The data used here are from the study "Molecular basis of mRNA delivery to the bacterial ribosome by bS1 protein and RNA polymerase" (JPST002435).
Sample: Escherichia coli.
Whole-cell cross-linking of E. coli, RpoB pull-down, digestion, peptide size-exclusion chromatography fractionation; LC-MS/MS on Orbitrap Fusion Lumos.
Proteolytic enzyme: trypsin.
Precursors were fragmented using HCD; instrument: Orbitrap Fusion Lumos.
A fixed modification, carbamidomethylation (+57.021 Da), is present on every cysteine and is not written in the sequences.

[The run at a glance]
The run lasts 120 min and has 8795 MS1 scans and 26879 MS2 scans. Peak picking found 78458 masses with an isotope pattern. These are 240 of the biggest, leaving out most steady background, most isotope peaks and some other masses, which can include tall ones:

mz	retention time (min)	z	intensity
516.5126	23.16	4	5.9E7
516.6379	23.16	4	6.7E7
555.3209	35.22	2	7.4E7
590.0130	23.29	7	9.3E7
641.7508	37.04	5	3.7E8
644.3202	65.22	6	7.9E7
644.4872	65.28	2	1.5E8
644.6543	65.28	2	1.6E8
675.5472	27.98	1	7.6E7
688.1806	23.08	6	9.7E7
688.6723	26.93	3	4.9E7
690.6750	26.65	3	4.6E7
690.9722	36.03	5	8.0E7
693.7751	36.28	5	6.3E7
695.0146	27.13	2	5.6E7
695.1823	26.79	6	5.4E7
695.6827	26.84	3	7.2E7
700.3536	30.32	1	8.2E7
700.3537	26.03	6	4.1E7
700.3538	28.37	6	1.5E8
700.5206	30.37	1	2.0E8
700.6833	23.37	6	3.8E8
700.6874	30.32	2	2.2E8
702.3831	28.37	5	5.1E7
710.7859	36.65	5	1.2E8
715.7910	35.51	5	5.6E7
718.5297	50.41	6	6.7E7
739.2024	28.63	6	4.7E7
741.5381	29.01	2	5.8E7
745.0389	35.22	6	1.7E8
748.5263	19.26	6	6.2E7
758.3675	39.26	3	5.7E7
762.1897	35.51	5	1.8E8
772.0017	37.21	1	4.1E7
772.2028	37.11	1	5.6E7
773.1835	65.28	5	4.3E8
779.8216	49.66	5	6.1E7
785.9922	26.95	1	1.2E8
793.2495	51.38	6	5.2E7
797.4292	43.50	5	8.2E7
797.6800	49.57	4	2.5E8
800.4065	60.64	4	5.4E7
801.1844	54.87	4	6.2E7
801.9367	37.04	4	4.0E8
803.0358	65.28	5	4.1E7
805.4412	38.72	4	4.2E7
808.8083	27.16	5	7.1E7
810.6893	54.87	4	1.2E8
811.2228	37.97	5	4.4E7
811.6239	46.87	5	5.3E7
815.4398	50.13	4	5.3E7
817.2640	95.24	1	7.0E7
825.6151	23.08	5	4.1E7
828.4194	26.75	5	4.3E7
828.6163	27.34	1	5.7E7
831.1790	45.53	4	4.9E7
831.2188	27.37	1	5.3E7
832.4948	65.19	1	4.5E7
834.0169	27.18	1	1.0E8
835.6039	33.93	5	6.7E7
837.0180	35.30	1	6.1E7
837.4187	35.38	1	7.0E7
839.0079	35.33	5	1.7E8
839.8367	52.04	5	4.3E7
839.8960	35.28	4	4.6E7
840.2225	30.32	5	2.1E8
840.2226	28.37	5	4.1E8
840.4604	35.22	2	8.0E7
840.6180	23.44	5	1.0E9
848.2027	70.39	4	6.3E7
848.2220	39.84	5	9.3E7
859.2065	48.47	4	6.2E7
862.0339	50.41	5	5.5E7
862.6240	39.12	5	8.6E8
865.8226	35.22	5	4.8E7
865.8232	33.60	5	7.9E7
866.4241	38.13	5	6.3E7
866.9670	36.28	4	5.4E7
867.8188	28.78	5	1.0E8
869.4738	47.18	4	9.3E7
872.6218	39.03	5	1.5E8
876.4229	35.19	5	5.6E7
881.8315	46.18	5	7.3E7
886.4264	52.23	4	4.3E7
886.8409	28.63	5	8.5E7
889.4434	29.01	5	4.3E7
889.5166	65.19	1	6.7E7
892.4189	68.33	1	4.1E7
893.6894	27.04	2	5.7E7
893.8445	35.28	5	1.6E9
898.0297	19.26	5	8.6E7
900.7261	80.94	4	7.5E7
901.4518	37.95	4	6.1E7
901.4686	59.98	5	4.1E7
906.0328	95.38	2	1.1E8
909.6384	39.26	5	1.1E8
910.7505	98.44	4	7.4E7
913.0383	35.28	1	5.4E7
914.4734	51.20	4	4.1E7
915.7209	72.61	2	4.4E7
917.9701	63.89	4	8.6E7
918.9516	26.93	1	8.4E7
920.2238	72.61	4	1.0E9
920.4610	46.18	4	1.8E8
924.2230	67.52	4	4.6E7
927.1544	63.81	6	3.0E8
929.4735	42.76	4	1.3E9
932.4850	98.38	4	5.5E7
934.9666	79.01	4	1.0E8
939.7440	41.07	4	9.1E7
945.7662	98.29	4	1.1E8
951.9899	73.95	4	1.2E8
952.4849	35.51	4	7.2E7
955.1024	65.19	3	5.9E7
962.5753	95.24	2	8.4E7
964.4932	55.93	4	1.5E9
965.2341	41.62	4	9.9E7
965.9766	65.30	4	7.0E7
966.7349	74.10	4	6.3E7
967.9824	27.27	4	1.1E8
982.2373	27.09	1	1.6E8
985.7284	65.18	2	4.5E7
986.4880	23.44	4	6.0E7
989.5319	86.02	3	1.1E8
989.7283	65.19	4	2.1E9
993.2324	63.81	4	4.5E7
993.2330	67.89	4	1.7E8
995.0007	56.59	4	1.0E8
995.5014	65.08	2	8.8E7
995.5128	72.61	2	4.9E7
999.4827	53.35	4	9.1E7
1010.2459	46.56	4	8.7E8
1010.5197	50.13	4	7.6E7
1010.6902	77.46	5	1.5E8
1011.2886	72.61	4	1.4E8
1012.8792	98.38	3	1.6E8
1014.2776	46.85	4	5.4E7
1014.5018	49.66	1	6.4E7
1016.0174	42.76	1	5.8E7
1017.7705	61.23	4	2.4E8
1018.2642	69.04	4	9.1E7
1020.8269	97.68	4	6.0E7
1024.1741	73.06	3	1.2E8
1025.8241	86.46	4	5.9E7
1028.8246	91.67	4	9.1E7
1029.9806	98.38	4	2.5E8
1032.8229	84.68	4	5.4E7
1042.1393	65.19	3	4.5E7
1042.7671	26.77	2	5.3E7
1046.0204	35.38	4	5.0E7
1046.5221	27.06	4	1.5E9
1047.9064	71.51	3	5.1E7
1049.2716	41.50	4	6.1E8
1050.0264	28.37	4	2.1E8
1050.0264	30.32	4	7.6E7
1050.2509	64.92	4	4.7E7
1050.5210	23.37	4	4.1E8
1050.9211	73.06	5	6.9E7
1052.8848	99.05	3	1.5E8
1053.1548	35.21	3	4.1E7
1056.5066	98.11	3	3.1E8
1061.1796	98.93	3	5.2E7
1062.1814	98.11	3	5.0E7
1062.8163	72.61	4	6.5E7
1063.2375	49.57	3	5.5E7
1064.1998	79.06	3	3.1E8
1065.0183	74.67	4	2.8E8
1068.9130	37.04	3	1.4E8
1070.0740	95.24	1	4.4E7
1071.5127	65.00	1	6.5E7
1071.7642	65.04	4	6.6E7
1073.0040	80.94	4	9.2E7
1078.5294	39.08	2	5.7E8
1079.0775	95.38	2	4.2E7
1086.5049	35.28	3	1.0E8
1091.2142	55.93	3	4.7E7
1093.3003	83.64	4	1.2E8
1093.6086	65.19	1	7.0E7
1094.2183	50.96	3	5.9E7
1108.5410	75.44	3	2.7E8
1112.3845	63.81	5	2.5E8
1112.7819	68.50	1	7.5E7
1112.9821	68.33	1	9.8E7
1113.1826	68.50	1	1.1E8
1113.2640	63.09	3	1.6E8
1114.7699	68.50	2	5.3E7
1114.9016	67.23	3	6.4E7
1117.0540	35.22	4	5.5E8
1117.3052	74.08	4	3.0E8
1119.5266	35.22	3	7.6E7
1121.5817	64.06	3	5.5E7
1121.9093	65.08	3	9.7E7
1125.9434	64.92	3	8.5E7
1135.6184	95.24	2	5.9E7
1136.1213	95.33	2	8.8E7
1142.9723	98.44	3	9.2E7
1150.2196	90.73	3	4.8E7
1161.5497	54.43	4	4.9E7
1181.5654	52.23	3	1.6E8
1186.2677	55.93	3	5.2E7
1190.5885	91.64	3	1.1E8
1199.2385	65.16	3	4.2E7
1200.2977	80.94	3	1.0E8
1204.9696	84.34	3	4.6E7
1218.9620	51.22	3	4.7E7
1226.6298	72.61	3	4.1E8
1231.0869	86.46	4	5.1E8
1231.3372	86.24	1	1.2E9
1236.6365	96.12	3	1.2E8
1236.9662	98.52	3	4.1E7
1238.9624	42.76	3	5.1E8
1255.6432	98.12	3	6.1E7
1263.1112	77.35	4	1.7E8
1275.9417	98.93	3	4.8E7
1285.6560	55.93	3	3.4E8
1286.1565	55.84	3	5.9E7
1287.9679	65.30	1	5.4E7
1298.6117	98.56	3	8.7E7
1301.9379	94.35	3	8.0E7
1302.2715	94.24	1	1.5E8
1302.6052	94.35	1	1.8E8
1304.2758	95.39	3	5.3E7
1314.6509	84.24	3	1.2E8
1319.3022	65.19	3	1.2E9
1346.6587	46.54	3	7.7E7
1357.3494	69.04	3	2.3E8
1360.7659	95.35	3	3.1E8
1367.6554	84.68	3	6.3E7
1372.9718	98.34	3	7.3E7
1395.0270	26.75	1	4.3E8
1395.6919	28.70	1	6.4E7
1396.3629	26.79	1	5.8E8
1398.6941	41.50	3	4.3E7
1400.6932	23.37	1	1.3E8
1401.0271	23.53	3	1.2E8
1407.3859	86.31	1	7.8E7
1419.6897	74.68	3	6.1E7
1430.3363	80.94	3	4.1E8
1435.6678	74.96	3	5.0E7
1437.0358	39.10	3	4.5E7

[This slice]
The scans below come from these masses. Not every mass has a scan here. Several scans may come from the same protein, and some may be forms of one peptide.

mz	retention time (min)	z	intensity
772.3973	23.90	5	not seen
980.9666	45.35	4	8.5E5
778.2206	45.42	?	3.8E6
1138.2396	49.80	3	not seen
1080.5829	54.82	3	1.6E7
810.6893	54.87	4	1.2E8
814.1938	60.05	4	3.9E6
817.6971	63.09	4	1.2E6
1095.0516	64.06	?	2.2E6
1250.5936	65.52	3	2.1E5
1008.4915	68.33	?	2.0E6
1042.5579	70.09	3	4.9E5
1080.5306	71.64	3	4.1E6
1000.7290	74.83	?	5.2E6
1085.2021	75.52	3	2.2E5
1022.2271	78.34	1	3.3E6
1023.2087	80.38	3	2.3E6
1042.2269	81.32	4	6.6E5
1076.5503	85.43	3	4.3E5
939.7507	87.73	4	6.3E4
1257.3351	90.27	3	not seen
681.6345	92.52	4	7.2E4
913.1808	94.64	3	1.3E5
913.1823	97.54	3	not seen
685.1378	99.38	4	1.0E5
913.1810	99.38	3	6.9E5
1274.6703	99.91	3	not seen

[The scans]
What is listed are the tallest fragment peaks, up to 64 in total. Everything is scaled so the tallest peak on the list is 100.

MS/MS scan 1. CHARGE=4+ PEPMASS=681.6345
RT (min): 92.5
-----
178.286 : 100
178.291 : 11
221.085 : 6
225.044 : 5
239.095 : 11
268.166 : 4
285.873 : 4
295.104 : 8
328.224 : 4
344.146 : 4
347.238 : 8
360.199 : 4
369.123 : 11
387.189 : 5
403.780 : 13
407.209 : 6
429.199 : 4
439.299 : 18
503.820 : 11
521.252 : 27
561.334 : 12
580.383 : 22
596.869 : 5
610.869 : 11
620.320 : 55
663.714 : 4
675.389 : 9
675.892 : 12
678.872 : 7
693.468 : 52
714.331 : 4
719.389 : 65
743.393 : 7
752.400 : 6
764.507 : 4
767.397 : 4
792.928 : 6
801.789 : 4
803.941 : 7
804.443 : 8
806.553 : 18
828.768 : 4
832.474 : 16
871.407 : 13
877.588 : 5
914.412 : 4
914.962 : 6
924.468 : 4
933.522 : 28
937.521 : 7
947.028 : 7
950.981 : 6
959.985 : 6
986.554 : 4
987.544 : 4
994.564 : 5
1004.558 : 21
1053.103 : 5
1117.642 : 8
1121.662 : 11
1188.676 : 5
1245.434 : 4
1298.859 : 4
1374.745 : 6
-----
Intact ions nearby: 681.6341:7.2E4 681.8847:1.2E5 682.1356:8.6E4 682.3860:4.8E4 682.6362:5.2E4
Labelled peaks: 407.209 is y3; 521.252 is y4; 620.320 is y5; 719.389 is y6; 360.199 is y6(2+); 832.474 is y7; 933.522 is y8; 1004.558 is y9; 1117.642 is y10; 1188.676 is y11; 1374.745 is y13; 752.400 is y14(2+); 580.383 is b6; 693.468 is b7; 347.238 is b7(2+); 806.553 is b8; 403.780 is b8(2+); 877.588 is b9; 439.299 is b9(2+); 503.820 is b10(2+); 1121.662 is b11; 561.334 is b11(2+); 610.869 is b12(2+); 675.389 is b13(2+); 803.941 is b16(2+); 986.554 is y9-H2O; 678.872 is y13-H2O(2+); 743.393 is y14-H2O(2+); 792.928 is y15-H2O(2+); 914.962 is y17-H2O(2+); 950.981 is y18-NH3(2+); 937.521 is b19-H2O(2+); 994.564 is b20-NH3(2+); 344.146 is int EDV; 429.199 is int IAED; 675.892 is b13(2+) isotope; 804.443 is b16(2+) isotope
Candidates:
1. AGKPLLIIAEDVEGEALATLVVNTMR - confident
Protein: Chaperonin GroEL (groEL, P0A6F7)

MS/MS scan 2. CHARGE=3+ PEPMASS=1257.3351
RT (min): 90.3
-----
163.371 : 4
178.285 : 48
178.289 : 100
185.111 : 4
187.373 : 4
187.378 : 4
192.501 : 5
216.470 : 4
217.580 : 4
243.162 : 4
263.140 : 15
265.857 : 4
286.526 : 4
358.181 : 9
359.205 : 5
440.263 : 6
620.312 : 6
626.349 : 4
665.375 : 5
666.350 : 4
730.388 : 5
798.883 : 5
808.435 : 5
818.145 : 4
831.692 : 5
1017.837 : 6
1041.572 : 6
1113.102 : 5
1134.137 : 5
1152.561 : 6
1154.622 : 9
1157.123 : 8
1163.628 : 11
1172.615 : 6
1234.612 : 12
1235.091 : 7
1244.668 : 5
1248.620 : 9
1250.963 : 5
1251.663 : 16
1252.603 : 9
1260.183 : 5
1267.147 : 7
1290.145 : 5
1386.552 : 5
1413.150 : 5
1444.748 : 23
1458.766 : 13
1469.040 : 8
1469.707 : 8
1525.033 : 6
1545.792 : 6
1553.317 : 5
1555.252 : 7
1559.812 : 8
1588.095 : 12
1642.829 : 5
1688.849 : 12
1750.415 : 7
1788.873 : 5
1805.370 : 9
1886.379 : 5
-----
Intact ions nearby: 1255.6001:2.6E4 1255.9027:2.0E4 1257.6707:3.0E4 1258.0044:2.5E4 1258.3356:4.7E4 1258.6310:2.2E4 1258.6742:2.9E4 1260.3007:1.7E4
Labelled peaks: 440.263 is y4; 665.375 is y6; 808.435 is y7; 1248.620 is y11; 1458.766 is y13; 1559.812 is y14; 1688.849 is y15; 1172.615 is b10; 1041.572 is b18(2+); 1553.317 is b27(2+); 1251.663 is precursor-NH3(3+)
Candidates:
1. LVHDFIYQGVLSVLQQQLETPLPLDDE(+14.02)PQPAPR - doubtful
2. LVHDFIYQGVLSVLQQQLE(+14.02)TPLPLDDEPQPAPR - doubtful
The site of the modification is ambiguous.
Protein: DNA mismatch repair protein MutL (mutL, P23367), if the peptide is right

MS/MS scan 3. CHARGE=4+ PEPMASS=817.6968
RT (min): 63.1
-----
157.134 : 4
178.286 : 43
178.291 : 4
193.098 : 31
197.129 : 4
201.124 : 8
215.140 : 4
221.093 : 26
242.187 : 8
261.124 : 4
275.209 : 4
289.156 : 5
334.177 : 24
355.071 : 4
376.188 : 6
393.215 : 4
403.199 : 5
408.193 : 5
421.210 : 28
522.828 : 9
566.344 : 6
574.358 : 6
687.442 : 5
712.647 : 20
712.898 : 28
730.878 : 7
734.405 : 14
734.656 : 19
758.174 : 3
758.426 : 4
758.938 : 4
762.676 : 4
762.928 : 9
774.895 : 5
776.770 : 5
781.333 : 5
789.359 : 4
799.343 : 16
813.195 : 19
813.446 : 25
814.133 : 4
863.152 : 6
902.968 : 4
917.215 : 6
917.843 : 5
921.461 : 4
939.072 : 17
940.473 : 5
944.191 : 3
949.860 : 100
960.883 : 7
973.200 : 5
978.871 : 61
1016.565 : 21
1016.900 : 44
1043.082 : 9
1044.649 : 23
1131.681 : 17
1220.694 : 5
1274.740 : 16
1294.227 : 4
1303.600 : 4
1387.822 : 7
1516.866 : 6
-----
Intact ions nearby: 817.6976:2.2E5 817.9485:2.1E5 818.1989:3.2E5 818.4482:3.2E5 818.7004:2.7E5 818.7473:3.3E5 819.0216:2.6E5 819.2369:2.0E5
Labelled peaks: 275.209 is y2; 574.358 is y5; 687.442 is y6; 1044.649 is y9; 522.828 is y9(2+); 1131.681 is y10; 566.344 is y10(2+); 1274.740 is y11; 1387.822 is y12; 1516.866 is y13; 758.938 is y13(2+); 1043.082 is y19(2+); 1220.694 is y22(2+); 814.133 is y22(3+); 1294.227 is y23(2+); 863.152 is y23(3+); 949.860 is y25(3+); 978.871 is y26(3+); 734.405 is y26(4+); 1016.565 is y27(3+); 762.676 is y27(4+); 221.093 is b2; 334.177 is b3; 421.210 is b4; 403.199 is b4-H2O; 193.098 is a2; 393.215 is a4; 813.195 is precursor-H2O(4+); 813.446 is precursor-NH3(4+); 201.124 is int LS; 261.124 is int PY; 408.193 is int PYF; 734.656 is y26(4+) isotope; 762.928 is y27(4+) isotope; 1016.900 is y27(3+) isotope
Candidates:
1. GYLSPYFINKPE(+14.02)TGAVELE(+14.02)SPFILLADKK - leaning
Protein: Chaperonin GroEL (groEL, P0A6F7), if the peptide is right

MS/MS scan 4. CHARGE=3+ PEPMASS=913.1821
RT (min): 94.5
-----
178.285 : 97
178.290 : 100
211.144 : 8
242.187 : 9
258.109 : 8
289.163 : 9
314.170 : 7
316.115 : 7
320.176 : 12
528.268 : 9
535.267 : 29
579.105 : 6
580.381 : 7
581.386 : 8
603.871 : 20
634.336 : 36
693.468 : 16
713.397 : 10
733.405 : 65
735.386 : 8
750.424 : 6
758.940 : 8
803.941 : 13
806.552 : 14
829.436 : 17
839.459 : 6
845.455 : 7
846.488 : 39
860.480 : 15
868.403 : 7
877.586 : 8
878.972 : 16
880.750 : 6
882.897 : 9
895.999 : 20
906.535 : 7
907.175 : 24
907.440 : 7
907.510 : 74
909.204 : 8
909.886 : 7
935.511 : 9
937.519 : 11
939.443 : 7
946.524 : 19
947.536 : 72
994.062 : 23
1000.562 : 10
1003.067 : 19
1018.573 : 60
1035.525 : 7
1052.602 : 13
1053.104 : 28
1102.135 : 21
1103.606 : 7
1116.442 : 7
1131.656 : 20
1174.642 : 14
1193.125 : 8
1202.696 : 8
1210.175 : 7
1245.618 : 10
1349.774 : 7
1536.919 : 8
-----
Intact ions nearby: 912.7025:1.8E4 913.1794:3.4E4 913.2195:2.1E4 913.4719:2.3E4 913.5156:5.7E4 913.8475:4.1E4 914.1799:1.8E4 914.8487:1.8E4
Against scan 1, this peptide measures about 14.02 Da heavier. Shared peaks include that scan's b6, b7, b8, b9 and b16(2+). Moved by the same mass: scan 1's y4 to 535.267, y5 to 634.336, y6 to 733.405, y7 to 846.488, y8 to 947.536.
Labelled peaks: 320.176 is y2; 535.267 is y4; 634.336 is y5; 733.405 is y6; 846.488 is y7; 947.536 is y8; 1018.573 is y9; 1131.656 is y10; 1202.696 is y11; 580.381 is b6; 693.468 is b7; 806.552 is b8; 877.586 is b9; 1349.774 is b13; 803.941 is b16(2+); 860.480 is b17(2+); 895.999 is b18(2+); 946.524 is b19(2+); 1003.067 is b20(2+); 1052.602 is b21(2+); 1102.135 is b22(2+); 1000.562 is y9-H2O; 937.519 is b19-H2O(2+); 994.062 is b20-H2O(2+); 907.175 is precursor-H2O(3+); 907.510 is precursor-NH3(3+); 211.144 is int PL; 258.109 is int GEA; 314.170 is int IAE; 316.115 is int AED; 1053.104 is b21(2+) isotope
Candidates:
1. AGKPLLIIAEDVEGEALATLVVNTMR(+14.02) - fairly confident
Protein: Chaperonin GroEL (groEL, P0A6F7)

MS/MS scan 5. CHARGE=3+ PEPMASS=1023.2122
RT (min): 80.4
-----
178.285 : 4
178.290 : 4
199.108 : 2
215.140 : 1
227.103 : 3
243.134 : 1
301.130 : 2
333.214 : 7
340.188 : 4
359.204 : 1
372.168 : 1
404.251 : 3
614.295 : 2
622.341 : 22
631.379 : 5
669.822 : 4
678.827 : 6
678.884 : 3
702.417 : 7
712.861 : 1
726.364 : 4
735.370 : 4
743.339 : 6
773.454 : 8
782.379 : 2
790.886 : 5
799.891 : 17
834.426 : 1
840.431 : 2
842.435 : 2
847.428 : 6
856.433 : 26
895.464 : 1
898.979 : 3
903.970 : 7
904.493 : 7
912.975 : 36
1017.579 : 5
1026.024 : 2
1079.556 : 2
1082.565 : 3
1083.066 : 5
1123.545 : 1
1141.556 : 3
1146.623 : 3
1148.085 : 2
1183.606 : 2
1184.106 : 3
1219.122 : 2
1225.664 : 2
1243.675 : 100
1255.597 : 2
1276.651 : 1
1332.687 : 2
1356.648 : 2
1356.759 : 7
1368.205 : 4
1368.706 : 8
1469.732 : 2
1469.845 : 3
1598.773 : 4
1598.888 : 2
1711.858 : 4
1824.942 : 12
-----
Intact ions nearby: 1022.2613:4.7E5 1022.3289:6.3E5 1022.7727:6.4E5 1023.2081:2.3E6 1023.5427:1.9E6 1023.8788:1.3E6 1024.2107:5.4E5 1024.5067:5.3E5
Labelled peaks: 333.214 is y3; 404.251 is y4; 631.379 is y6; 702.417 is y7; 773.454 is y8; 904.493 is y9; 1017.579 is y10; 1146.623 is y11; 1243.675 is y12; 622.341 is y12(2+); 1356.759 is y13; 678.884 is y13(2+); 1469.845 is y14; 1598.888 is y15; 301.130 is b2; 372.168 is b3; 614.295 is b5; 743.339 is b6; 1141.556 is b10; 1255.597 is b11; 1356.648 is b12; 678.827 is b12(2+); 1469.732 is b13; 735.370 is b13(2+); 1598.773 is b14; 799.891 is b14(2+); 1711.858 is b15; 856.433 is b15(2+); 1824.942 is b16; 912.975 is b16(2+); 1026.024 is b18(2+); 1082.565 is b19(2+); 1148.085 is b20(2+); 1183.606 is b21(2+); 1219.122 is b22(2+); 1332.687 is b24(2+); 1368.205 is b25(2+); 1225.664 is y12-H2O; 1123.545 is b10-H2O; 669.822 is b12-H2O(2+); 726.364 is b13-H2O(2+); 790.886 is b14-H2O(2+); 847.428 is b15-H2O(2+); 903.970 is b16-H2O(2+); 199.108 is int PT; 215.140 is int TL; 227.103 is int EP; 243.134 is int LE; 340.188 is int LPE; 1083.066 is b19(2+) isotope; 1184.106 is b21(2+) isotope; 1368.706 is b25(2+) isotope
Candidates:
1. YHALEEPTSLNTLELLPELMAANIASVK - confident
Protein: Ubiquinone biosynthesis protein UbiU (ubiU, P45527)

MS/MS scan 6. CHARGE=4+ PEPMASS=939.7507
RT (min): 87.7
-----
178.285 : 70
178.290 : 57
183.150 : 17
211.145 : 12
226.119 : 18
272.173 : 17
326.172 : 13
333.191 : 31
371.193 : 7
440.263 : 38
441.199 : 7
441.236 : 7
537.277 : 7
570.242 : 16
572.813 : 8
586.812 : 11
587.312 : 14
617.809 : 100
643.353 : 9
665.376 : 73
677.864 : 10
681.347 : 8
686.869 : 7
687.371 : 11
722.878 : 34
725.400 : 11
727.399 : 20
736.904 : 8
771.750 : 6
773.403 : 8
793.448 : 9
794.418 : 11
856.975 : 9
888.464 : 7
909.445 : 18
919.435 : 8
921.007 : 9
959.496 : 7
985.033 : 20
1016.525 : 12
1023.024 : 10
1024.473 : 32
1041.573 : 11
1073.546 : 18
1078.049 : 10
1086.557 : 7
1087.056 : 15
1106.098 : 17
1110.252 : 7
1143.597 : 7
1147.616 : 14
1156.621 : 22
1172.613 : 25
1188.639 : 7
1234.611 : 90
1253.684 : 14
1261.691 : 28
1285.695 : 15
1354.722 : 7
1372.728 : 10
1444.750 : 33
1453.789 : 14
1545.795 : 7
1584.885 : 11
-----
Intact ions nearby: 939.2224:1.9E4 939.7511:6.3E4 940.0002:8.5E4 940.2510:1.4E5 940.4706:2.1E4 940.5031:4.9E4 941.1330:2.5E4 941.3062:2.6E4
Labelled peaks: 272.173 is y2; 440.263 is y4; 665.376 is y6; 333.191 is y6(2+); 794.418 is y7; 909.445 is y8; 1024.473 is y9; 1234.611 is y11; 617.809 is y11(2+); 1444.750 is y13; 722.878 is y13(2+); 1545.795 is y14; 773.403 is y14(2+); 1086.557 is y19(2+); 725.400 is b6; 888.464 is b7; 1016.525 is b8; 1073.546 is b9; 537.277 is b9(2+); 1172.613 is b10; 586.812 is b10(2+); 1285.695 is b11; 643.353 is b11(2+); 1372.728 is b12; 686.869 is b12(2+); 1584.885 is b14; 856.975 is b15(2+); 921.007 is b16(2+); 985.033 is b17(2+); 1041.573 is b18(2+); 1106.098 is b19(2+); 1156.621 is b20(2+); 1261.691 is b22(2+); 1078.049 is y19-NH3(2+); 1354.722 is b12-H2O; 677.864 is b12-H2O(2+); 1453.789 is b13-H2O; 727.399 is b13-H2O(2+); 1147.616 is b20-H2O(2+); 183.150 is int PL-CO; 211.145 is int PL; 226.119 is int PQ; 326.172 is int PLD; 371.193 is int QLE; 441.199 is int PLDD; 441.236 is int LETP; 570.242 is int PLDDE; 587.312 is b10(2+) isotope; 687.371 is b12(2+) isotope; 1087.056 is y19(2+) isotope
Candidates:
1. LVHDFIYQGVLSVLQQQLETPLPLDDEPQPAPR - confident
Protein: DNA mismatch repair protein MutL (mutL, P23367)

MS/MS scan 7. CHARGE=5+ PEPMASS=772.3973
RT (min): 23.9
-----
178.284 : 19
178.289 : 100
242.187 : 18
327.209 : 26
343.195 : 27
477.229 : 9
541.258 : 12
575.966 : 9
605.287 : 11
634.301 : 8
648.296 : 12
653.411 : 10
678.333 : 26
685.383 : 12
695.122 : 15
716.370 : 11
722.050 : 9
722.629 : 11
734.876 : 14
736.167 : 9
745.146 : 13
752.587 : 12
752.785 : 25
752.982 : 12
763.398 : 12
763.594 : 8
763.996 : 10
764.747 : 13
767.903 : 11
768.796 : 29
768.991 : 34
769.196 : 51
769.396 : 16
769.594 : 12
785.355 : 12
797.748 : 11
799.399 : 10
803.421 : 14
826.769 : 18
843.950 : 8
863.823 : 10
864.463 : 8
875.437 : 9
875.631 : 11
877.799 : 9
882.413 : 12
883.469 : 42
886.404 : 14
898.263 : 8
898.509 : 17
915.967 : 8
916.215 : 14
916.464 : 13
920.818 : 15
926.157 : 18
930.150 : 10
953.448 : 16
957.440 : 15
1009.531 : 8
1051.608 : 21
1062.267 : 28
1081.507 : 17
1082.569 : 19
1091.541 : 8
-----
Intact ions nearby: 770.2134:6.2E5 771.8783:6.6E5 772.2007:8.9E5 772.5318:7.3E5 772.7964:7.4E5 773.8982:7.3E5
Labelled peaks: 648.296 is y5; 785.355 is y6; 886.404 is y7; 957.440 is y8; 678.333 is y12(2+); 734.876 is y13(2+); 799.399 is y14(2+); 575.966 is y15(3+); 1082.569 is y19(2+); 722.050 is y19(3+); 764.747 is y20(3+); 826.769 is y22(3+); 864.463 is y23(3+); 883.469 is y24(3+); 926.157 is y25(3+); 882.413 is b8; 953.448 is b9; 477.229 is b9(2+); 1081.507 is b10; 541.258 is b10(2+); 605.287 is b11(2+); 768.796 is precursor-NH3(5+); 768.991 is precursor-NH3(5+) isotope; 769.196 is precursor-NH3(5+) 2nd isotope; 769.396 is precursor-NH3(5+) 3rd isotope
Candidates:
1. VPSHADFQAQQGLADKPLIDKEIGEVLATHDETQR as its M+1 isotope - fairly confident
Protein: Nickel-binding periplasmic protein (nikA, P33590)

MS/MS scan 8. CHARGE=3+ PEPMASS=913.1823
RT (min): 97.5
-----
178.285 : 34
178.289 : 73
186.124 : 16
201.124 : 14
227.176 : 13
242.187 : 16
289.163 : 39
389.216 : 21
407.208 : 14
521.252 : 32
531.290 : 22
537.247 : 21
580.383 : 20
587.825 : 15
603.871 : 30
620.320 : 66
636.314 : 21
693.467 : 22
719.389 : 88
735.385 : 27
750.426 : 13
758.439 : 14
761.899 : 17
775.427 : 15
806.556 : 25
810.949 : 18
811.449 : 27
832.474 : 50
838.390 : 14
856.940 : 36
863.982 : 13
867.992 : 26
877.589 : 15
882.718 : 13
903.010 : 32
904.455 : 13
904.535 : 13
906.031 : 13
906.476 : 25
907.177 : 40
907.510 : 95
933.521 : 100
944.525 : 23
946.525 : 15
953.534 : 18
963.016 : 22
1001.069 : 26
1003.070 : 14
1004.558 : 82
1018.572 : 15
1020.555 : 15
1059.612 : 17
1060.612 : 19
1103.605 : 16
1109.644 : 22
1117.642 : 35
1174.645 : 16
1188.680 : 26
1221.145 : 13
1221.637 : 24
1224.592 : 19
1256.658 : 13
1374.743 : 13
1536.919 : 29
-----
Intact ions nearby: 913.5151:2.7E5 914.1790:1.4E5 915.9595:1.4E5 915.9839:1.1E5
Labelled peaks: no assignments
Candidates: no confident match

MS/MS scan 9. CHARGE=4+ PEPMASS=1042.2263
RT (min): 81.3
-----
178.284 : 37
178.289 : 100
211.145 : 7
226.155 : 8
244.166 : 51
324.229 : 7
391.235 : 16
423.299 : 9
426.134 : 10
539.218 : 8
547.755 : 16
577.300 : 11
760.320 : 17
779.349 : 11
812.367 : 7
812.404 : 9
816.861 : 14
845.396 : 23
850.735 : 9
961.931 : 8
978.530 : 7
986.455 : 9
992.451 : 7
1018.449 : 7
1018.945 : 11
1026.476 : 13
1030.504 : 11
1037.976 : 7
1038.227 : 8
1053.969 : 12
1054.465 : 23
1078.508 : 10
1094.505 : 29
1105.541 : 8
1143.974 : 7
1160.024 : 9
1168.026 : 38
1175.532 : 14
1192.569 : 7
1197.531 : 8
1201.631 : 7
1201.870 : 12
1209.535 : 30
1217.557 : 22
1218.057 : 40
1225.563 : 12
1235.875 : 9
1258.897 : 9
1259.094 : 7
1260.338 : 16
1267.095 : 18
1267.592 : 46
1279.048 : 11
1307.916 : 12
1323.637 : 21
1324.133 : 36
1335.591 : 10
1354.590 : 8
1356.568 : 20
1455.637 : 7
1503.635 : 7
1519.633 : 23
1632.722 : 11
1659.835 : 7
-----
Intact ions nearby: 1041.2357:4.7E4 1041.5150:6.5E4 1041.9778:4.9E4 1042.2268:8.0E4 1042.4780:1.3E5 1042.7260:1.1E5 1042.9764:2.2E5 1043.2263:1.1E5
Labelled peaks: no assignments
Candidates: not identified

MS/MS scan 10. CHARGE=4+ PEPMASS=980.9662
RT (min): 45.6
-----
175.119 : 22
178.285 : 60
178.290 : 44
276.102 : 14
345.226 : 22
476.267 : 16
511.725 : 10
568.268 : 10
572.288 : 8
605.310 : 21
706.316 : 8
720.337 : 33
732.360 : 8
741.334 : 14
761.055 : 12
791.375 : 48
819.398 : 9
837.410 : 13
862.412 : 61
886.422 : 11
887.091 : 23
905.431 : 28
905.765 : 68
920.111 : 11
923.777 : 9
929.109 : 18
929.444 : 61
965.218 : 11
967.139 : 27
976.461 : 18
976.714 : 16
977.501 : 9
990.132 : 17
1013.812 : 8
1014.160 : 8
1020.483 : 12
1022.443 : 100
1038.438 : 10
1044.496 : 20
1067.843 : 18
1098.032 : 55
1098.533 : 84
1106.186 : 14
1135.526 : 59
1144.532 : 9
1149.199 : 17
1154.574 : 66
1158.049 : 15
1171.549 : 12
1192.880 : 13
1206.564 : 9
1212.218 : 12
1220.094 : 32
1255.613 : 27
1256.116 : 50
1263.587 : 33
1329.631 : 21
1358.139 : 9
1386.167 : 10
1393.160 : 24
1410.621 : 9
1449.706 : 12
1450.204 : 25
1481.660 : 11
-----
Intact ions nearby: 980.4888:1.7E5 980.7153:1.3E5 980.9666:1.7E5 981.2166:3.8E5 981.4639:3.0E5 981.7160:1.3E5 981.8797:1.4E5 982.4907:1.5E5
Labelled peaks: 175.119 is y1; 345.226 is y3; 476.267 is y4; 605.310 is y5; 720.337 is y6; 791.375 is y7; 862.412 is y8; 1022.443 is y9; 511.725 is y9(2+); 1135.526 is y10; 568.268 is y10(2+); 1206.564 is y11; 1263.587 is y12; 1410.621 is y13; 1481.660 is y14; 741.334 is y14(2+); 572.288 is b5; 1098.032 is b20(2+); 732.360 is b20(3+); 1154.574 is b21(2+); 1220.094 is b22(2+); 1255.613 is b23(2+); 837.410 is b23(3+); 886.422 is b24(3+); 905.431 is b25(3+); 1393.160 is b26(2+); 929.109 is b26(3+); 1449.706 is b27(2+); 976.461 is precursor-NH3(4+); 276.102 is int AM(+15.99)G; 905.765 is b25(3+) isotope; 929.444 is b26(3+) isotope; 976.714 is precursor-NH3(4+) isotope; 1098.533 is b20(2+) isotope; 1256.116 is b23(2+) isotope; 1450.204 is b27(2+) isotope
Candidates:
1. AMQQILSQPHRPTAVFCGGDIMAM(+15.99)GALCAADEMGLR as its M+1 isotope - fairly confident
Protein: HTH-type transcriptional repressor PurR (purR, P0ACP8)

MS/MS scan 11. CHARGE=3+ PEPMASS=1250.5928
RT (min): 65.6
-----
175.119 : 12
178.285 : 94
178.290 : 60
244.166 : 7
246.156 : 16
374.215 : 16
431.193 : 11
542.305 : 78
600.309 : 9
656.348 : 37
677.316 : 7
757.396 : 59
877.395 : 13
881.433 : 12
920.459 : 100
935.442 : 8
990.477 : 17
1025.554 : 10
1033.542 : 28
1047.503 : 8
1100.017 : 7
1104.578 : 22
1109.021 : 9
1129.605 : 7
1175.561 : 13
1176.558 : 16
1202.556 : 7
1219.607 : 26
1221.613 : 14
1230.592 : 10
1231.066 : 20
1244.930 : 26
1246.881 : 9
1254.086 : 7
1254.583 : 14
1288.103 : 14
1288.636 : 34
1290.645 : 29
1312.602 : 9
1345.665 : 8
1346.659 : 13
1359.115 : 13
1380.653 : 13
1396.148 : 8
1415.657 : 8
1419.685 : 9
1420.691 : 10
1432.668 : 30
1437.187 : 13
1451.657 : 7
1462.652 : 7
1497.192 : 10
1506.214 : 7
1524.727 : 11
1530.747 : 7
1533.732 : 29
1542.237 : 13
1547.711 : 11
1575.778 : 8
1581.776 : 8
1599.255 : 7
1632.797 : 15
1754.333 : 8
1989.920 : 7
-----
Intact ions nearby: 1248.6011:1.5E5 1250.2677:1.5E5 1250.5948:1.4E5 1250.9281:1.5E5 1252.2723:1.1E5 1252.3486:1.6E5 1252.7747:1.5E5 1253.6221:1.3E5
Labelled peaks: 175.119 is y1; 246.156 is y2; 374.215 is y3; 542.305 is y5; 656.348 is y6; 757.396 is y7; 920.459 is y8; 1033.542 is y9; 1104.578 is y10; 1219.607 is y11; 1290.645 is y12; 1419.685 is y13; 1533.732 is y14; 1632.797 is y15; 881.433 is y16(2+); 1288.103 is y24(2+); 1437.187 is y27(2+); 677.316 is b6; 877.395 is b8; 990.477 is b9; 1047.503 is b10; 1175.561 is b11; 1288.636 is b12; 1345.665 is b13; 1530.747 is b15; 431.193 is b4-H2O; 1176.558 is b11 isotope; 1346.659 is b13 isotope; 1420.691 is y13 isotope
Candidates:
1. FDVSVEAELGQLGGQEDDVQ(+0.98)VNEADALYTNPAQAR - tentative
2. FDVSVEAELGQLGGQEDDVQVNEADALYTNPAQAR as its M+1 isotope - doubtful
3. FDVSVEAELGQLGGQ(+0.98)EDDVQVNEADALYTNPAQAR - doubtful
Protein: D-tagatose-1,6-bisphosphate aldolase subunit GatY (gatY, P0C8J6)

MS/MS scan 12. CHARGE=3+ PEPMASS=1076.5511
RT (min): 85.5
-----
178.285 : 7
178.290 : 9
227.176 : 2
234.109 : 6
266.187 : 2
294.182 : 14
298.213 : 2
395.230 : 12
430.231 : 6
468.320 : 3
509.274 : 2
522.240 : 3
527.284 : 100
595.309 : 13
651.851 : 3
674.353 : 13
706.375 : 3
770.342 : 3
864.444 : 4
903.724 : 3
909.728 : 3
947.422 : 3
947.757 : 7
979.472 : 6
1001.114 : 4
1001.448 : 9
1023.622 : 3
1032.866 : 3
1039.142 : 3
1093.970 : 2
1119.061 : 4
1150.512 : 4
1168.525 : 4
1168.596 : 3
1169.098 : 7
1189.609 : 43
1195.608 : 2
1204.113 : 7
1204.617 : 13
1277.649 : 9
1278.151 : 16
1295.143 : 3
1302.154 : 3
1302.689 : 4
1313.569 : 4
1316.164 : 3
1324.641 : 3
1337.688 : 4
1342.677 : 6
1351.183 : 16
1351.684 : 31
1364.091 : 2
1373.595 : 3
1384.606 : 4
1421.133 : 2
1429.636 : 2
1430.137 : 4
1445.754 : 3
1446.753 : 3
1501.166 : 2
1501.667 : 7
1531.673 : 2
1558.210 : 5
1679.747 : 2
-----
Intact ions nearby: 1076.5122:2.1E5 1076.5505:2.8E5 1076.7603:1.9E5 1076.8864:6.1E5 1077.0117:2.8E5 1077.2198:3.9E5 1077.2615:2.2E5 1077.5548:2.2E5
Labelled peaks: 234.109 is y3; 430.231 is y5; 527.284 is y6; 674.353 is y7; 227.176 is b2; 298.213 is b3; 468.320 is b5; 1023.622 is b10; 1119.061 is b21(2+); 1168.596 is b22(2+); 1204.113 is b23(2+); 1277.649 is b24(2+); 1351.183 is b25(2+); 509.274 is y6-H2O; 1195.608 is b23-NH3(2+); 1342.677 is b25-NH3(2+); 294.182 is int PPV; 395.230 is int PPVT; 1169.098 is b22(2+) isotope; 1204.617 is b23(2+) isotope; 1278.151 is b24(2+) isotope; 1351.684 is b25(2+) isotope
Candidates:
1. LLAAVNQTLVSFDHPLTDGDEVAFFPPVTGG - fairly confident
Protein: Molybdopterin synthase sulfur carrier subunit (moaD, P30748)

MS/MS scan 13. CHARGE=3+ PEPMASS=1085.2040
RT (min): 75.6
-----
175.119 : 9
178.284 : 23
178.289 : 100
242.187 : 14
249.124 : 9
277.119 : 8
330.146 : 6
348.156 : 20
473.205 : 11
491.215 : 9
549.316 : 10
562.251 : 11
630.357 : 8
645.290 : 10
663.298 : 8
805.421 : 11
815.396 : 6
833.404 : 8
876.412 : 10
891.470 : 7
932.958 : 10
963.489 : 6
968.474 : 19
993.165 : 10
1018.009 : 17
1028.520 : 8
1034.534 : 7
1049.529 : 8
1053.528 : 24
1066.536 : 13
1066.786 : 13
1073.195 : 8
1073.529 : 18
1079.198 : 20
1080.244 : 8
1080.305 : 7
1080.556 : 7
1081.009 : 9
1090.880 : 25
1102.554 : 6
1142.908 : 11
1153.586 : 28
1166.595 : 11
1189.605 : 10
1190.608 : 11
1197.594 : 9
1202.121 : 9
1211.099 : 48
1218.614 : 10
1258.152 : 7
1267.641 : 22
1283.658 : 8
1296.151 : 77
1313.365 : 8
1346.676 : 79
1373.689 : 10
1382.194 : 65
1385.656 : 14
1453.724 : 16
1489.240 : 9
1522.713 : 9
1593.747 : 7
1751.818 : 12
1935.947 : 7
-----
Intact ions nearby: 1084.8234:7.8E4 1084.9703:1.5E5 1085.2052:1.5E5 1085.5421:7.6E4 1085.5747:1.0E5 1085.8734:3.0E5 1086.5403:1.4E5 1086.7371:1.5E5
Labelled peaks: 175.119 is y1; 805.421 is y7; 963.489 is y9; 1034.534 is y10; 1197.594 is y11; 1385.656 is y13; 1522.713 is y14; 1593.747 is y15; 1751.818 is y17; 876.412 is y17(2+); 932.958 is y18(2+); 1935.947 is y19; 968.474 is y19(2+); 1018.009 is y20(2+); 1053.528 is y21(2+); 1153.586 is y23(2+); 1211.099 is y24(2+); 1267.641 is y25(2+); 1296.151 is y26(2+); 1346.676 is y27(2+); 1382.194 is y28(2+); 1453.724 is y29(2+); 1489.240 is y30(2+); 993.165 is y30(3+); 277.119 is b2; 348.156 is b3; 491.215 is b4; 562.251 is b5; 663.298 is b6; 833.404 is b8; 1373.689 is y28-NH3(2+); 330.146 is b3-H2O; 473.205 is b4-H2O; 645.290 is b6-H2O; 815.396 is b8-H2O; 249.124 is a2; 1079.198 is precursor-H2O(3+)
Candidates:
1. EFAE(+14.02)ATGIDSLAVAIGTAHGMYASAPALDFSR - fairly confident
Protein: D-tagatose-1,6-bisphosphate aldolase subunit GatY (gatY, P0C8J6)

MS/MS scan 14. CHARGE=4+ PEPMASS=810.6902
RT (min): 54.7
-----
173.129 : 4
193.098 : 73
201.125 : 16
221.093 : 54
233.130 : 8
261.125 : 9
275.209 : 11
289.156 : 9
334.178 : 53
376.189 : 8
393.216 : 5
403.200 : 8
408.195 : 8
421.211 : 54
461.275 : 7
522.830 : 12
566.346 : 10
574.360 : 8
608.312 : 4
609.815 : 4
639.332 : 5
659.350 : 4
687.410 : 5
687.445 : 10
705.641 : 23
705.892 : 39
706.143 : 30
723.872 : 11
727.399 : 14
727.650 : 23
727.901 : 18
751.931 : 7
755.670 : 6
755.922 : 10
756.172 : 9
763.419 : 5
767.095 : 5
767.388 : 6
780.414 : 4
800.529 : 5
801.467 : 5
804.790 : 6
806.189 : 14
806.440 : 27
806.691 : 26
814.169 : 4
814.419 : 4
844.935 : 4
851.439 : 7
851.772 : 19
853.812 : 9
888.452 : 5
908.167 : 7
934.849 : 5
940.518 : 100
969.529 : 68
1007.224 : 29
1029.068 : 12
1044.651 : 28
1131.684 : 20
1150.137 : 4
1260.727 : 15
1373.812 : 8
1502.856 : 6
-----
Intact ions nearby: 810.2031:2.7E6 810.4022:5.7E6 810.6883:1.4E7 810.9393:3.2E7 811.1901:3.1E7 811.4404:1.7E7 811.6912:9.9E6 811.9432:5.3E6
Labelled peaks: 275.209 is y2; 461.275 is y4; 574.360 is y5; 687.445 is y6; 800.529 is y7; 1044.651 is y9; 522.830 is y9(2+); 1131.684 is y10; 566.346 is y10(2+); 1260.727 is y11; 1373.812 is y12; 687.410 is y12(2+); 1502.856 is y13; 751.931 is y13(2+); 801.467 is y14(2+); 1029.068 is y19(2+); 1150.137 is y21(2+); 767.095 is y21(3+); 804.790 is y22(3+); 853.812 is y23(3+); 908.167 is y24(3+); 940.518 is y25(3+); 969.529 is y26(3+); 727.399 is y26(4+); 1007.224 is y27(3+); 755.670 is y27(4+); 221.093 is b2; 334.178 is b3; 421.211 is b4; 403.200 is b4-H2O; 193.098 is a2; 393.216 is a4; 806.189 is precursor-H2O(4+); 806.440 is precursor-NH3(4+); 173.129 is int LS-CO; 201.125 is int LS; 233.130 is int PY-CO; 261.125 is int PY; 408.195 is int PYF; 763.419 is int PYFINK; 727.650 is y26(4+) isotope; 727.901 is y26(4+) 2nd isotope; 755.922 is y27(4+) isotope; 756.172 is y27(4+) 2nd isotope; 806.691 is precursor-NH3(4+) isotope
Candidates:
1. GYLSPYFINKPETGAVELESPFILLADKK - confident
Protein: Chaperonin GroEL (groEL, P0A6F7)

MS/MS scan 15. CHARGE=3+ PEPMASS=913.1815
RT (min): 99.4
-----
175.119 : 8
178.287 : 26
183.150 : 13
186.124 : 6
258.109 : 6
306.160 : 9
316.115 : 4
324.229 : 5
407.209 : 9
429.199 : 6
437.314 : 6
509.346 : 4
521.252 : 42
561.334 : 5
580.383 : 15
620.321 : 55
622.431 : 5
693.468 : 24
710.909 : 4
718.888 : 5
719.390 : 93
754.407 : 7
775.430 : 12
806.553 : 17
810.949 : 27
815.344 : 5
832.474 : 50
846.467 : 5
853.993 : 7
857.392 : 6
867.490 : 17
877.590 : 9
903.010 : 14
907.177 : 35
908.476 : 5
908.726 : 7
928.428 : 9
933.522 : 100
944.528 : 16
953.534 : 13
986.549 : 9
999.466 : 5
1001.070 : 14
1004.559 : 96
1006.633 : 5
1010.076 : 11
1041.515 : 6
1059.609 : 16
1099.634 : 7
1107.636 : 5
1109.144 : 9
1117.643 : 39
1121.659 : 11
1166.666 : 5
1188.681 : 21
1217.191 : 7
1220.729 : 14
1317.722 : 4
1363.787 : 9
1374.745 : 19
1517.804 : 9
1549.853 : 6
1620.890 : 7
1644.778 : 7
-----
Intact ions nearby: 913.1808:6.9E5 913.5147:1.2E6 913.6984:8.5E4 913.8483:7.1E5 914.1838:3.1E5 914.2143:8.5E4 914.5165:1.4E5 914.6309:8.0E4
The same precursor as scan 4, but 5 min later. A modification may sit on another residue here, which would move the fragments between the two sites. Shared peaks include that scan's b6, b7, b8 and b9.
Labelled peaks: 175.119 is y1; 306.160 is y2; 407.209 is y3; 521.252 is y4; 620.321 is y5; 719.390 is y6; 832.474 is y7; 933.522 is y8; 1004.559 is y9; 1117.643 is y10; 1188.681 is y11; 1317.722 is y12; 1374.745 is y13; 1517.804 is y14; 580.383 is b6; 693.468 is b7; 806.553 is b8; 877.590 is b9; 1006.633 is b10; 1121.659 is b11; 561.334 is b11(2+); 1220.729 is b12; 1363.787 is b13; 710.909 is b14(2+); 1549.853 is b15; 775.430 is b15(2+); 1620.890 is b16; 810.949 is b16(2+); 867.490 is b17(2+); 903.010 is b18(2+); 953.534 is b19(2+); 1010.076 is b20(2+); 1059.609 is b21(2+); 1109.144 is b22(2+); 986.549 is y9-H2O; 1099.634 is y10-H2O; 944.528 is b19-H2O(2+); 1001.070 is b20-H2O(2+); 907.177 is precursor-H2O(3+); 186.124 is int GK; 258.109 is int GEA; 316.115 is int AED; 324.229 is int PLL; 429.199 is int IAED; 437.314 is int PLLI
Candidates:
1. AGKPLLIIAEDVE(+14.02)GEALATLVVNTMR - fairly confident
Protein: Chaperonin GroEL (groEL, P0A6F7)

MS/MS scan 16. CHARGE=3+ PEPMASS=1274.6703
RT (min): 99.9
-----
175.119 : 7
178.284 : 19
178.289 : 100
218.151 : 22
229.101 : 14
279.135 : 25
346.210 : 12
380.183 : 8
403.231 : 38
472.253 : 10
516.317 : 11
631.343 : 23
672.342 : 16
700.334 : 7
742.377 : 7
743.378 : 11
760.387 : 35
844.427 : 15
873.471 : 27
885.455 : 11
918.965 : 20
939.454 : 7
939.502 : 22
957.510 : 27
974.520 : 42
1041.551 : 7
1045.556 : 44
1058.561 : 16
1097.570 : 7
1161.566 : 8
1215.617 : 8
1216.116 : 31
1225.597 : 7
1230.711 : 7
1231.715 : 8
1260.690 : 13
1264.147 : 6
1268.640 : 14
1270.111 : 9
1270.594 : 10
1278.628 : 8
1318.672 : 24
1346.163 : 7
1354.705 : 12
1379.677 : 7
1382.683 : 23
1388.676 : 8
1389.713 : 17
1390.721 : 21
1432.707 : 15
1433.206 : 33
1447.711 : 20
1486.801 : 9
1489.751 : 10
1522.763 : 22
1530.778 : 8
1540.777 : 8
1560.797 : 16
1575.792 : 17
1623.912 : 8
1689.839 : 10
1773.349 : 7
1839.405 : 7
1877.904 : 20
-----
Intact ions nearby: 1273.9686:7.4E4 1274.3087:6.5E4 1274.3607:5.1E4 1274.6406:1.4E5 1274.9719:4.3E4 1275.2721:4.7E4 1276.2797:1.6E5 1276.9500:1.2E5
Labelled peaks: 218.151 is y2; 346.210 is y3; 403.231 is y4; 516.317 is y5; 631.343 is y6; 760.387 is y7; 873.471 is y8; 974.520 is y9; 1045.556 is y10; 742.377 is y7-H2O; 743.378 is y7-H2O isotope
Candidates:
1. KAMLQDIATLTGGTVISEEIGM(+15.99)ELEKATLEDLGQAK as its M+2 isotope - tentative
2. KAM(+15.99)LQDIATLTGGTVISEEIGMELEKATLEDLGQAK as its M+2 isotope - tentative
The site of the modification is ambiguous.
Protein: Chaperonin GroEL (groEL, P0A6F7)

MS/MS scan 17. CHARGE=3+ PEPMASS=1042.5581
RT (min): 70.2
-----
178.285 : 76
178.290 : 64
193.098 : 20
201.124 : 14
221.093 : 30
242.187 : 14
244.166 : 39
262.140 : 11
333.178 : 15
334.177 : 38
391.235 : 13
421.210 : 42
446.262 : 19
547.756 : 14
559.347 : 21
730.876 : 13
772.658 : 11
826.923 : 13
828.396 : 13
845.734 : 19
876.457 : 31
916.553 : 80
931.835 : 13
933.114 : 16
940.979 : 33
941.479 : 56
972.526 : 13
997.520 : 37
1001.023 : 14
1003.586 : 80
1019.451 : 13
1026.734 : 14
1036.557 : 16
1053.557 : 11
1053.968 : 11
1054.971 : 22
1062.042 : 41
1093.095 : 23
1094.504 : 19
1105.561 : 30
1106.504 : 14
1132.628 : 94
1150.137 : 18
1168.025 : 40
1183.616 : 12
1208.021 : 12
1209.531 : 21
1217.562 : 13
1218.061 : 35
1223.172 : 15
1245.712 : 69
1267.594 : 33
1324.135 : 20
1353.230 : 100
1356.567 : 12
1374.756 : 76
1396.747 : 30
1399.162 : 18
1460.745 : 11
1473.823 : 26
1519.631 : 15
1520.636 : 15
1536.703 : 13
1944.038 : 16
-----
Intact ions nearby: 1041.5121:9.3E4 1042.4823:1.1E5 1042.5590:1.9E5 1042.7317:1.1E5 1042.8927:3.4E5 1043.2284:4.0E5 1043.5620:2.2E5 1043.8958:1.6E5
Relative to scan 14, this peptide measures about 114.08 Da lighter. The peaks in common include that scan's b2, b3 and b4. Shifted by that mass, divided by the ion's charge: that scan's y21(2+) to 1093.095 (y20(2+) here).
Labelled peaks: 262.140 is y2; 333.178 is y3; 446.262 is y4; 559.347 is y5; 916.553 is y8; 1003.586 is y9; 1132.628 is y10; 1245.712 is y11; 1374.756 is y12; 1473.823 is y13; 1093.095 is y20(2+); 1223.172 is y22(2+); 1353.230 is y24(2+); 1396.747 is y25(2+); 221.093 is b2; 334.177 is b3; 421.210 is b4; 828.396 is b7; 941.479 is b8; 1183.616 is b10; 826.923 is b15(2+); 876.457 is b16(2+); 940.979 is b17(2+); 997.520 is b18(2+); 1062.042 is b19(2+); 1105.561 is b20(2+); 193.098 is a2; 1036.557 is precursor-H2O(3+); 201.124 is int LS
Candidates:
1. GYLSPYFINKPE(+14.02)TGAVELESPFILLADK - leaning
Protein: Chaperonin GroEL (groEL, P0A6F7), if the peptide is right

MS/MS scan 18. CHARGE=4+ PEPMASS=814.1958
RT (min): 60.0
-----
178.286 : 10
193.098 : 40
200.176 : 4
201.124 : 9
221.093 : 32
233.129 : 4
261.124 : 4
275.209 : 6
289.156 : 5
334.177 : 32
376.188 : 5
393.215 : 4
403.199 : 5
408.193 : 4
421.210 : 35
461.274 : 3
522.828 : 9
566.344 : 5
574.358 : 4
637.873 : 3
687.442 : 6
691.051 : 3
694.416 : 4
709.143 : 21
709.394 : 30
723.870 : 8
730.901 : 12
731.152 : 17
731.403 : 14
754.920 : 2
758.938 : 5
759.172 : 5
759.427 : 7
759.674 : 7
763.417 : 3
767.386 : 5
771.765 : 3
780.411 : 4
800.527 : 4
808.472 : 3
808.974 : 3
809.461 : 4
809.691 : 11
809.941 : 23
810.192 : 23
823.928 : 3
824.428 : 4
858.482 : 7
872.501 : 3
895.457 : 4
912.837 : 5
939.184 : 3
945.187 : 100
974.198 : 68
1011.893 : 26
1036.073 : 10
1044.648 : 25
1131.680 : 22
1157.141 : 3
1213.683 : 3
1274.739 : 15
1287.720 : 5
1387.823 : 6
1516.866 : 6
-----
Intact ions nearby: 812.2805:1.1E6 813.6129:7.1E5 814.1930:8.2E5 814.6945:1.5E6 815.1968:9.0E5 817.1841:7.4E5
Relative to scan 14, the neutral mass is about 14.02 Da heavier. Shared peaks include scan 14's y4, y5, y6, y7, y9, y9(2+), y10 and y10(2+). Shifted by that mass, divided by the ion's charge: scan 14's y11 to 1274.739, y12 to 1387.823, y12(2+) to 694.416, y13 to 1516.866, y13(2+) to 758.938.
Labelled peaks: 275.209 is y2; 461.274 is y4; 574.358 is y5; 687.442 is y6; 800.527 is y7; 1044.648 is y9; 522.828 is y9(2+); 1131.680 is y10; 566.344 is y10(2+); 1274.739 is y11; 637.873 is y11(2+); 1387.823 is y12; 694.416 is y12(2+); 1516.866 is y13; 758.938 is y13(2+); 808.472 is y14(2+); 872.501 is y16(2+); 1036.073 is y19(2+); 691.051 is y19(3+); 1157.141 is y21(2+); 771.765 is y21(3+); 1213.683 is y22(2+); 809.461 is y22(3+); 858.482 is y23(3+); 912.837 is y24(3+); 945.187 is y25(3+); 974.198 is y26(3+); 730.901 is y26(4+); 1011.893 is y27(3+); 759.172 is y27(4+); 221.093 is b2; 334.177 is b3; 421.210 is b4; 403.199 is b4-H2O; 193.098 is a2; 393.215 is a4; 809.691 is precursor-H2O(4+); 809.941 is precursor-NH3(4+); 201.124 is int LS; 233.129 is int PY-CO; 261.124 is int PY; 408.193 is int PYF; 763.417 is int PYFINK; 731.152 is y26(4+) isotope; 731.403 is y26(4+) 2nd isotope; 759.427 is y27(4+) isotope; 759.674 is y27(4+) 2nd isotope; 808.974 is y14(2+) isotope; 810.192 is precursor-NH3(4+) isotope
Candidates:
1. GYLSPYFINKPETGAVELE(+14.02)SPFILLADKK - fairly confident
Protein: Chaperonin GroEL (groEL, P0A6F7)

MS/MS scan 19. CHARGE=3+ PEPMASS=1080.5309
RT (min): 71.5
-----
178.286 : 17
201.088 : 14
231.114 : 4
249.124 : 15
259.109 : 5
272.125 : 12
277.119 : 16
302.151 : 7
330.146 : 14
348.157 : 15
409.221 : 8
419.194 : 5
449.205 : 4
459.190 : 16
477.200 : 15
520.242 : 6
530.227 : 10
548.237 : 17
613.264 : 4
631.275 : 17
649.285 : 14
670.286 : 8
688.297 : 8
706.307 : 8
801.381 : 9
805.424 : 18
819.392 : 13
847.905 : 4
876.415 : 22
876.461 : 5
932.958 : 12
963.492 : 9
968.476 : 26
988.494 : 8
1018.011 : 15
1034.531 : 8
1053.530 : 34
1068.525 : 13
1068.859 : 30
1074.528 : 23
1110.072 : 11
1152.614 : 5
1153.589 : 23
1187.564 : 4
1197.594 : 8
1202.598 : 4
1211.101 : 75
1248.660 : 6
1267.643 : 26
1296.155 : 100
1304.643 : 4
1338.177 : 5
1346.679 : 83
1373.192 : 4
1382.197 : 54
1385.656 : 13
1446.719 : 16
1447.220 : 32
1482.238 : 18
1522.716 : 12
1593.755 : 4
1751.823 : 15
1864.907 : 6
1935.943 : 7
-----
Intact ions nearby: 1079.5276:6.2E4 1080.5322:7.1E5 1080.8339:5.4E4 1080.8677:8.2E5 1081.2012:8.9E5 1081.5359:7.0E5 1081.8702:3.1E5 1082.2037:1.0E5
Compared with scan 13, the neutral mass is about 14.02 Da lighter. The peaks in common include scan 13's y20(2+), y21(2+), y23(2+), y24(2+), y25(2+), y26(2+), y27(2+) and y28(2+). Shifted by that mass, divided by the ion's charge: scan 13's b4 to 477.200, b5 to 548.237, b6 to 649.285, b8 to 819.392, y29(2+) to 1446.719.
Labelled peaks: 409.221 is y3; 805.424 is y7; 876.461 is y8; 963.492 is y9; 1034.531 is y10; 1197.594 is y11; 1385.656 is y13; 1522.716 is y14; 1593.755 is y15; 847.905 is y16(2+); 1751.823 is y17; 876.415 is y17(2+); 1864.907 is y18; 932.958 is y18(2+); 1935.943 is y19; 968.476 is y19(2+); 1018.011 is y20(2+); 1053.530 is y21(2+); 1110.072 is y22(2+); 1153.589 is y23(2+); 1211.101 is y24(2+); 1267.643 is y25(2+); 1296.155 is y26(2+); 1346.679 is y27(2+); 1382.197 is y28(2+); 1446.719 is y29(2+); 1482.238 is y30(2+); 988.494 is y30(3+); 277.119 is b2; 348.157 is b3; 477.200 is b4; 548.237 is b5; 649.285 is b6; 706.307 is b7; 819.392 is b8; 1304.643 is b13; 1202.598 is y24-NH3(2+); 1338.177 is y27-NH3(2+); 1373.192 is y28-H2O(2+); 259.109 is b2-H2O; 330.146 is b3-H2O; 459.190 is b4-H2O; 530.227 is b5-H2O; 631.275 is b6-H2O; 688.297 is b7-H2O; 801.381 is b8-H2O; 1187.564 is b12-H2O; 249.124 is a2; 449.205 is a4; 520.242 is a5; 1074.528 is precursor-H2O(3+); 201.088 is int AE; 272.125 is int AEA; 419.194 is int FAEA; 1447.220 is y29(2+) isotope
Candidates:
1. EFAEATGIDSLAVAIGTAHGMYASAPALDFSR - confident
Protein: D-tagatose-1,6-bisphosphate aldolase subunit GatY (gatY, P0C8J6)

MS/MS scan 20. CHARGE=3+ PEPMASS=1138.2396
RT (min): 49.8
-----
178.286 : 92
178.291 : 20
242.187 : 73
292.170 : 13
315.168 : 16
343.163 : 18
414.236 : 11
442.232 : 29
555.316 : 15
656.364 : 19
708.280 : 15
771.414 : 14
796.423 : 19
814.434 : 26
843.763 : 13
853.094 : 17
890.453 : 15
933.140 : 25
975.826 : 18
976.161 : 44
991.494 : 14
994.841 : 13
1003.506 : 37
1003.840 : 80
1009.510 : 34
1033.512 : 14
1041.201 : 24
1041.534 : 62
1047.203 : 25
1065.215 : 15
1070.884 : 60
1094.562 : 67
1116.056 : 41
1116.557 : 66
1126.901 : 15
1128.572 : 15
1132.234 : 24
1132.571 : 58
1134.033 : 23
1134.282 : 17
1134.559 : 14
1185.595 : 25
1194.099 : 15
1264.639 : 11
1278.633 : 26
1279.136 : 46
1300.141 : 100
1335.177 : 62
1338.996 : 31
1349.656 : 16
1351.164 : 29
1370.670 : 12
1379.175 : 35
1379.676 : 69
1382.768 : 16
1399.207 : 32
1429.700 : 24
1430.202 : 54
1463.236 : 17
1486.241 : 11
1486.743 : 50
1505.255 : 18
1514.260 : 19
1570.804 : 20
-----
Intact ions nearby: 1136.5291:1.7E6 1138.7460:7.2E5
Labelled peaks: 771.414 is y7; 1033.512 is y9; 1134.559 is y10; 1116.056 is y21(2+); 1194.099 is y23(2+); 1300.141 is y25(2+); 1379.175 is y27(2+); 1429.700 is y28(2+); 1486.241 is y29(2+); 343.163 is b4; 442.232 is b5; 555.316 is b6; 656.364 is b7; 814.434 is b9; 1116.557 is y10-H2O; 1185.595 is y23-NH3(2+); 1370.670 is y27-NH3(2+); 796.423 is b9-H2O; 315.168 is a4; 414.236 is a5; 1132.234 is precursor-H2O(3+); 1132.571 is precursor-NH3(3+); 1379.676 is y27(2+) isotope; 1430.202 is y28(2+) isotope
Candidates:
1. AGDVVLTGTPDGVGPLQSGDELTVTFDGHSLTTR - fairly confident
Protein: Oxaloacetate tautomerase YcgM (ycgM, P76004)

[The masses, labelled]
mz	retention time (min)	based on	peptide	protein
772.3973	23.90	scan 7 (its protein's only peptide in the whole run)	VPSHADFQAQQGLADKPLIDKEIGEVLATHDETQR as its M+1 isotope	nikA (rests on one peptide)
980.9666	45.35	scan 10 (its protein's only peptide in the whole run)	AMQQILSQPHRPTAVFCGGDIMAM(+15.99)GALCAADEMGLR as its M+1 isotope	purR (rests on one peptide)
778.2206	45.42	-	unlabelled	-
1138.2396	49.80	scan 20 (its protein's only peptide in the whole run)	AGDVVLTGTPDGVGPLQSGDELTVTFDGHSLTTR	ycgM (rests on one peptide)
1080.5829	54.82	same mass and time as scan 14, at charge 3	GYLSPYFINKPETGAVELESPFILLADKK	groEL
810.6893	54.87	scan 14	GYLSPYFINKPETGAVELESPFILLADKK	groEL
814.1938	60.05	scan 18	GYLSPYFINKPETGAVELE(+14.02)SPFILLADKK	groEL
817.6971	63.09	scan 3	GYLSPYFINKPE(+14.02)TGAVELE(+14.02)SPFILLADKK (uncertain)	groEL, if the peptide is right
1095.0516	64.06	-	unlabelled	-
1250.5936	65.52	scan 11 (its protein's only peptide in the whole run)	FDVSVEAELGQLGGQEDDVQ(+0.98)VNEADALYTNPAQAR (modification uncertain)	gatY (rests on one peptide)
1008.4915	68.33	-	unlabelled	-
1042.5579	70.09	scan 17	GYLSPYFINKPE(+14.02)TGAVELESPFILLADK (uncertain)	groEL, if the peptide is right
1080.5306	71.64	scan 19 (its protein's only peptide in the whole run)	EFAEATGIDSLAVAIGTAHGMYASAPALDFSR	gatY (rests on one peptide)
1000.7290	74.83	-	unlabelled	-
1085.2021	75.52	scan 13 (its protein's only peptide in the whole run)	EFAE(+14.02)ATGIDSLAVAIGTAHGMYASAPALDFSR	gatY (rests on one peptide)
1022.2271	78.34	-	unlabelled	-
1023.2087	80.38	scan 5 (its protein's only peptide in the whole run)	YHALEEPTSLNTLELLPELMAANIASVK	ubiU (rests on one peptide)
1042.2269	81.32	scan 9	unlabelled	-
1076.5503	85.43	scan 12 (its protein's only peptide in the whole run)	LLAAVNQTLVSFDHPLTDGDEVAFFPPVTGG	moaD (rests on one peptide)
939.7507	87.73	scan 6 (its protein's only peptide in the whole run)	LVHDFIYQGVLSVLQQQLETPLPLDDEPQPAPR	mutL (rests on one peptide)
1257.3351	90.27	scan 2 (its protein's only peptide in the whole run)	LVHDFIYQGVLSVLQQQLETPLPLDDE(+14.02)PQPAPR (only a guess)	mutL, if the peptide is right (rests on one peptide)
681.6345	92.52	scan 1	AGKPLLIIAEDVEGEALATLVVNTMR	groEL
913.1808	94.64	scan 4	AGKPLLIIAEDVEGEALATLVVNTMR(+14.02)	groEL
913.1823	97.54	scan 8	unlabelled	-
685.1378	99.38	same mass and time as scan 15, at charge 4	AGKPLLIIAEDVE(+14.02)GEALATLVVNTMR	groEL
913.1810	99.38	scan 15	AGKPLLIIAEDVE(+14.02)GEALATLVVNTMR	groEL
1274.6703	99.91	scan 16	KAMLQDIATLTGGTVISEEIGM(+15.99)ELEKATLEDLGQAK as its M+2 isotope (site uncertain)	groEL

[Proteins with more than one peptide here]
- Scans 1, 4, 14, 15, 16 and 18: 3 peptides of Chaperonin GroEL (groEL, P0A6F7). These scans cover residues 198-226, 243-268 and 286-321 of its 548 residues. Scans 3 and 17 may belong here too.
- Scans 11, 13 and 19: 2 peptides of D-tagatose-1,6-bisphosphate aldolase subunit GatY (gatY, P0C8J6). These scans cover residues 127-193 of its 284 residues.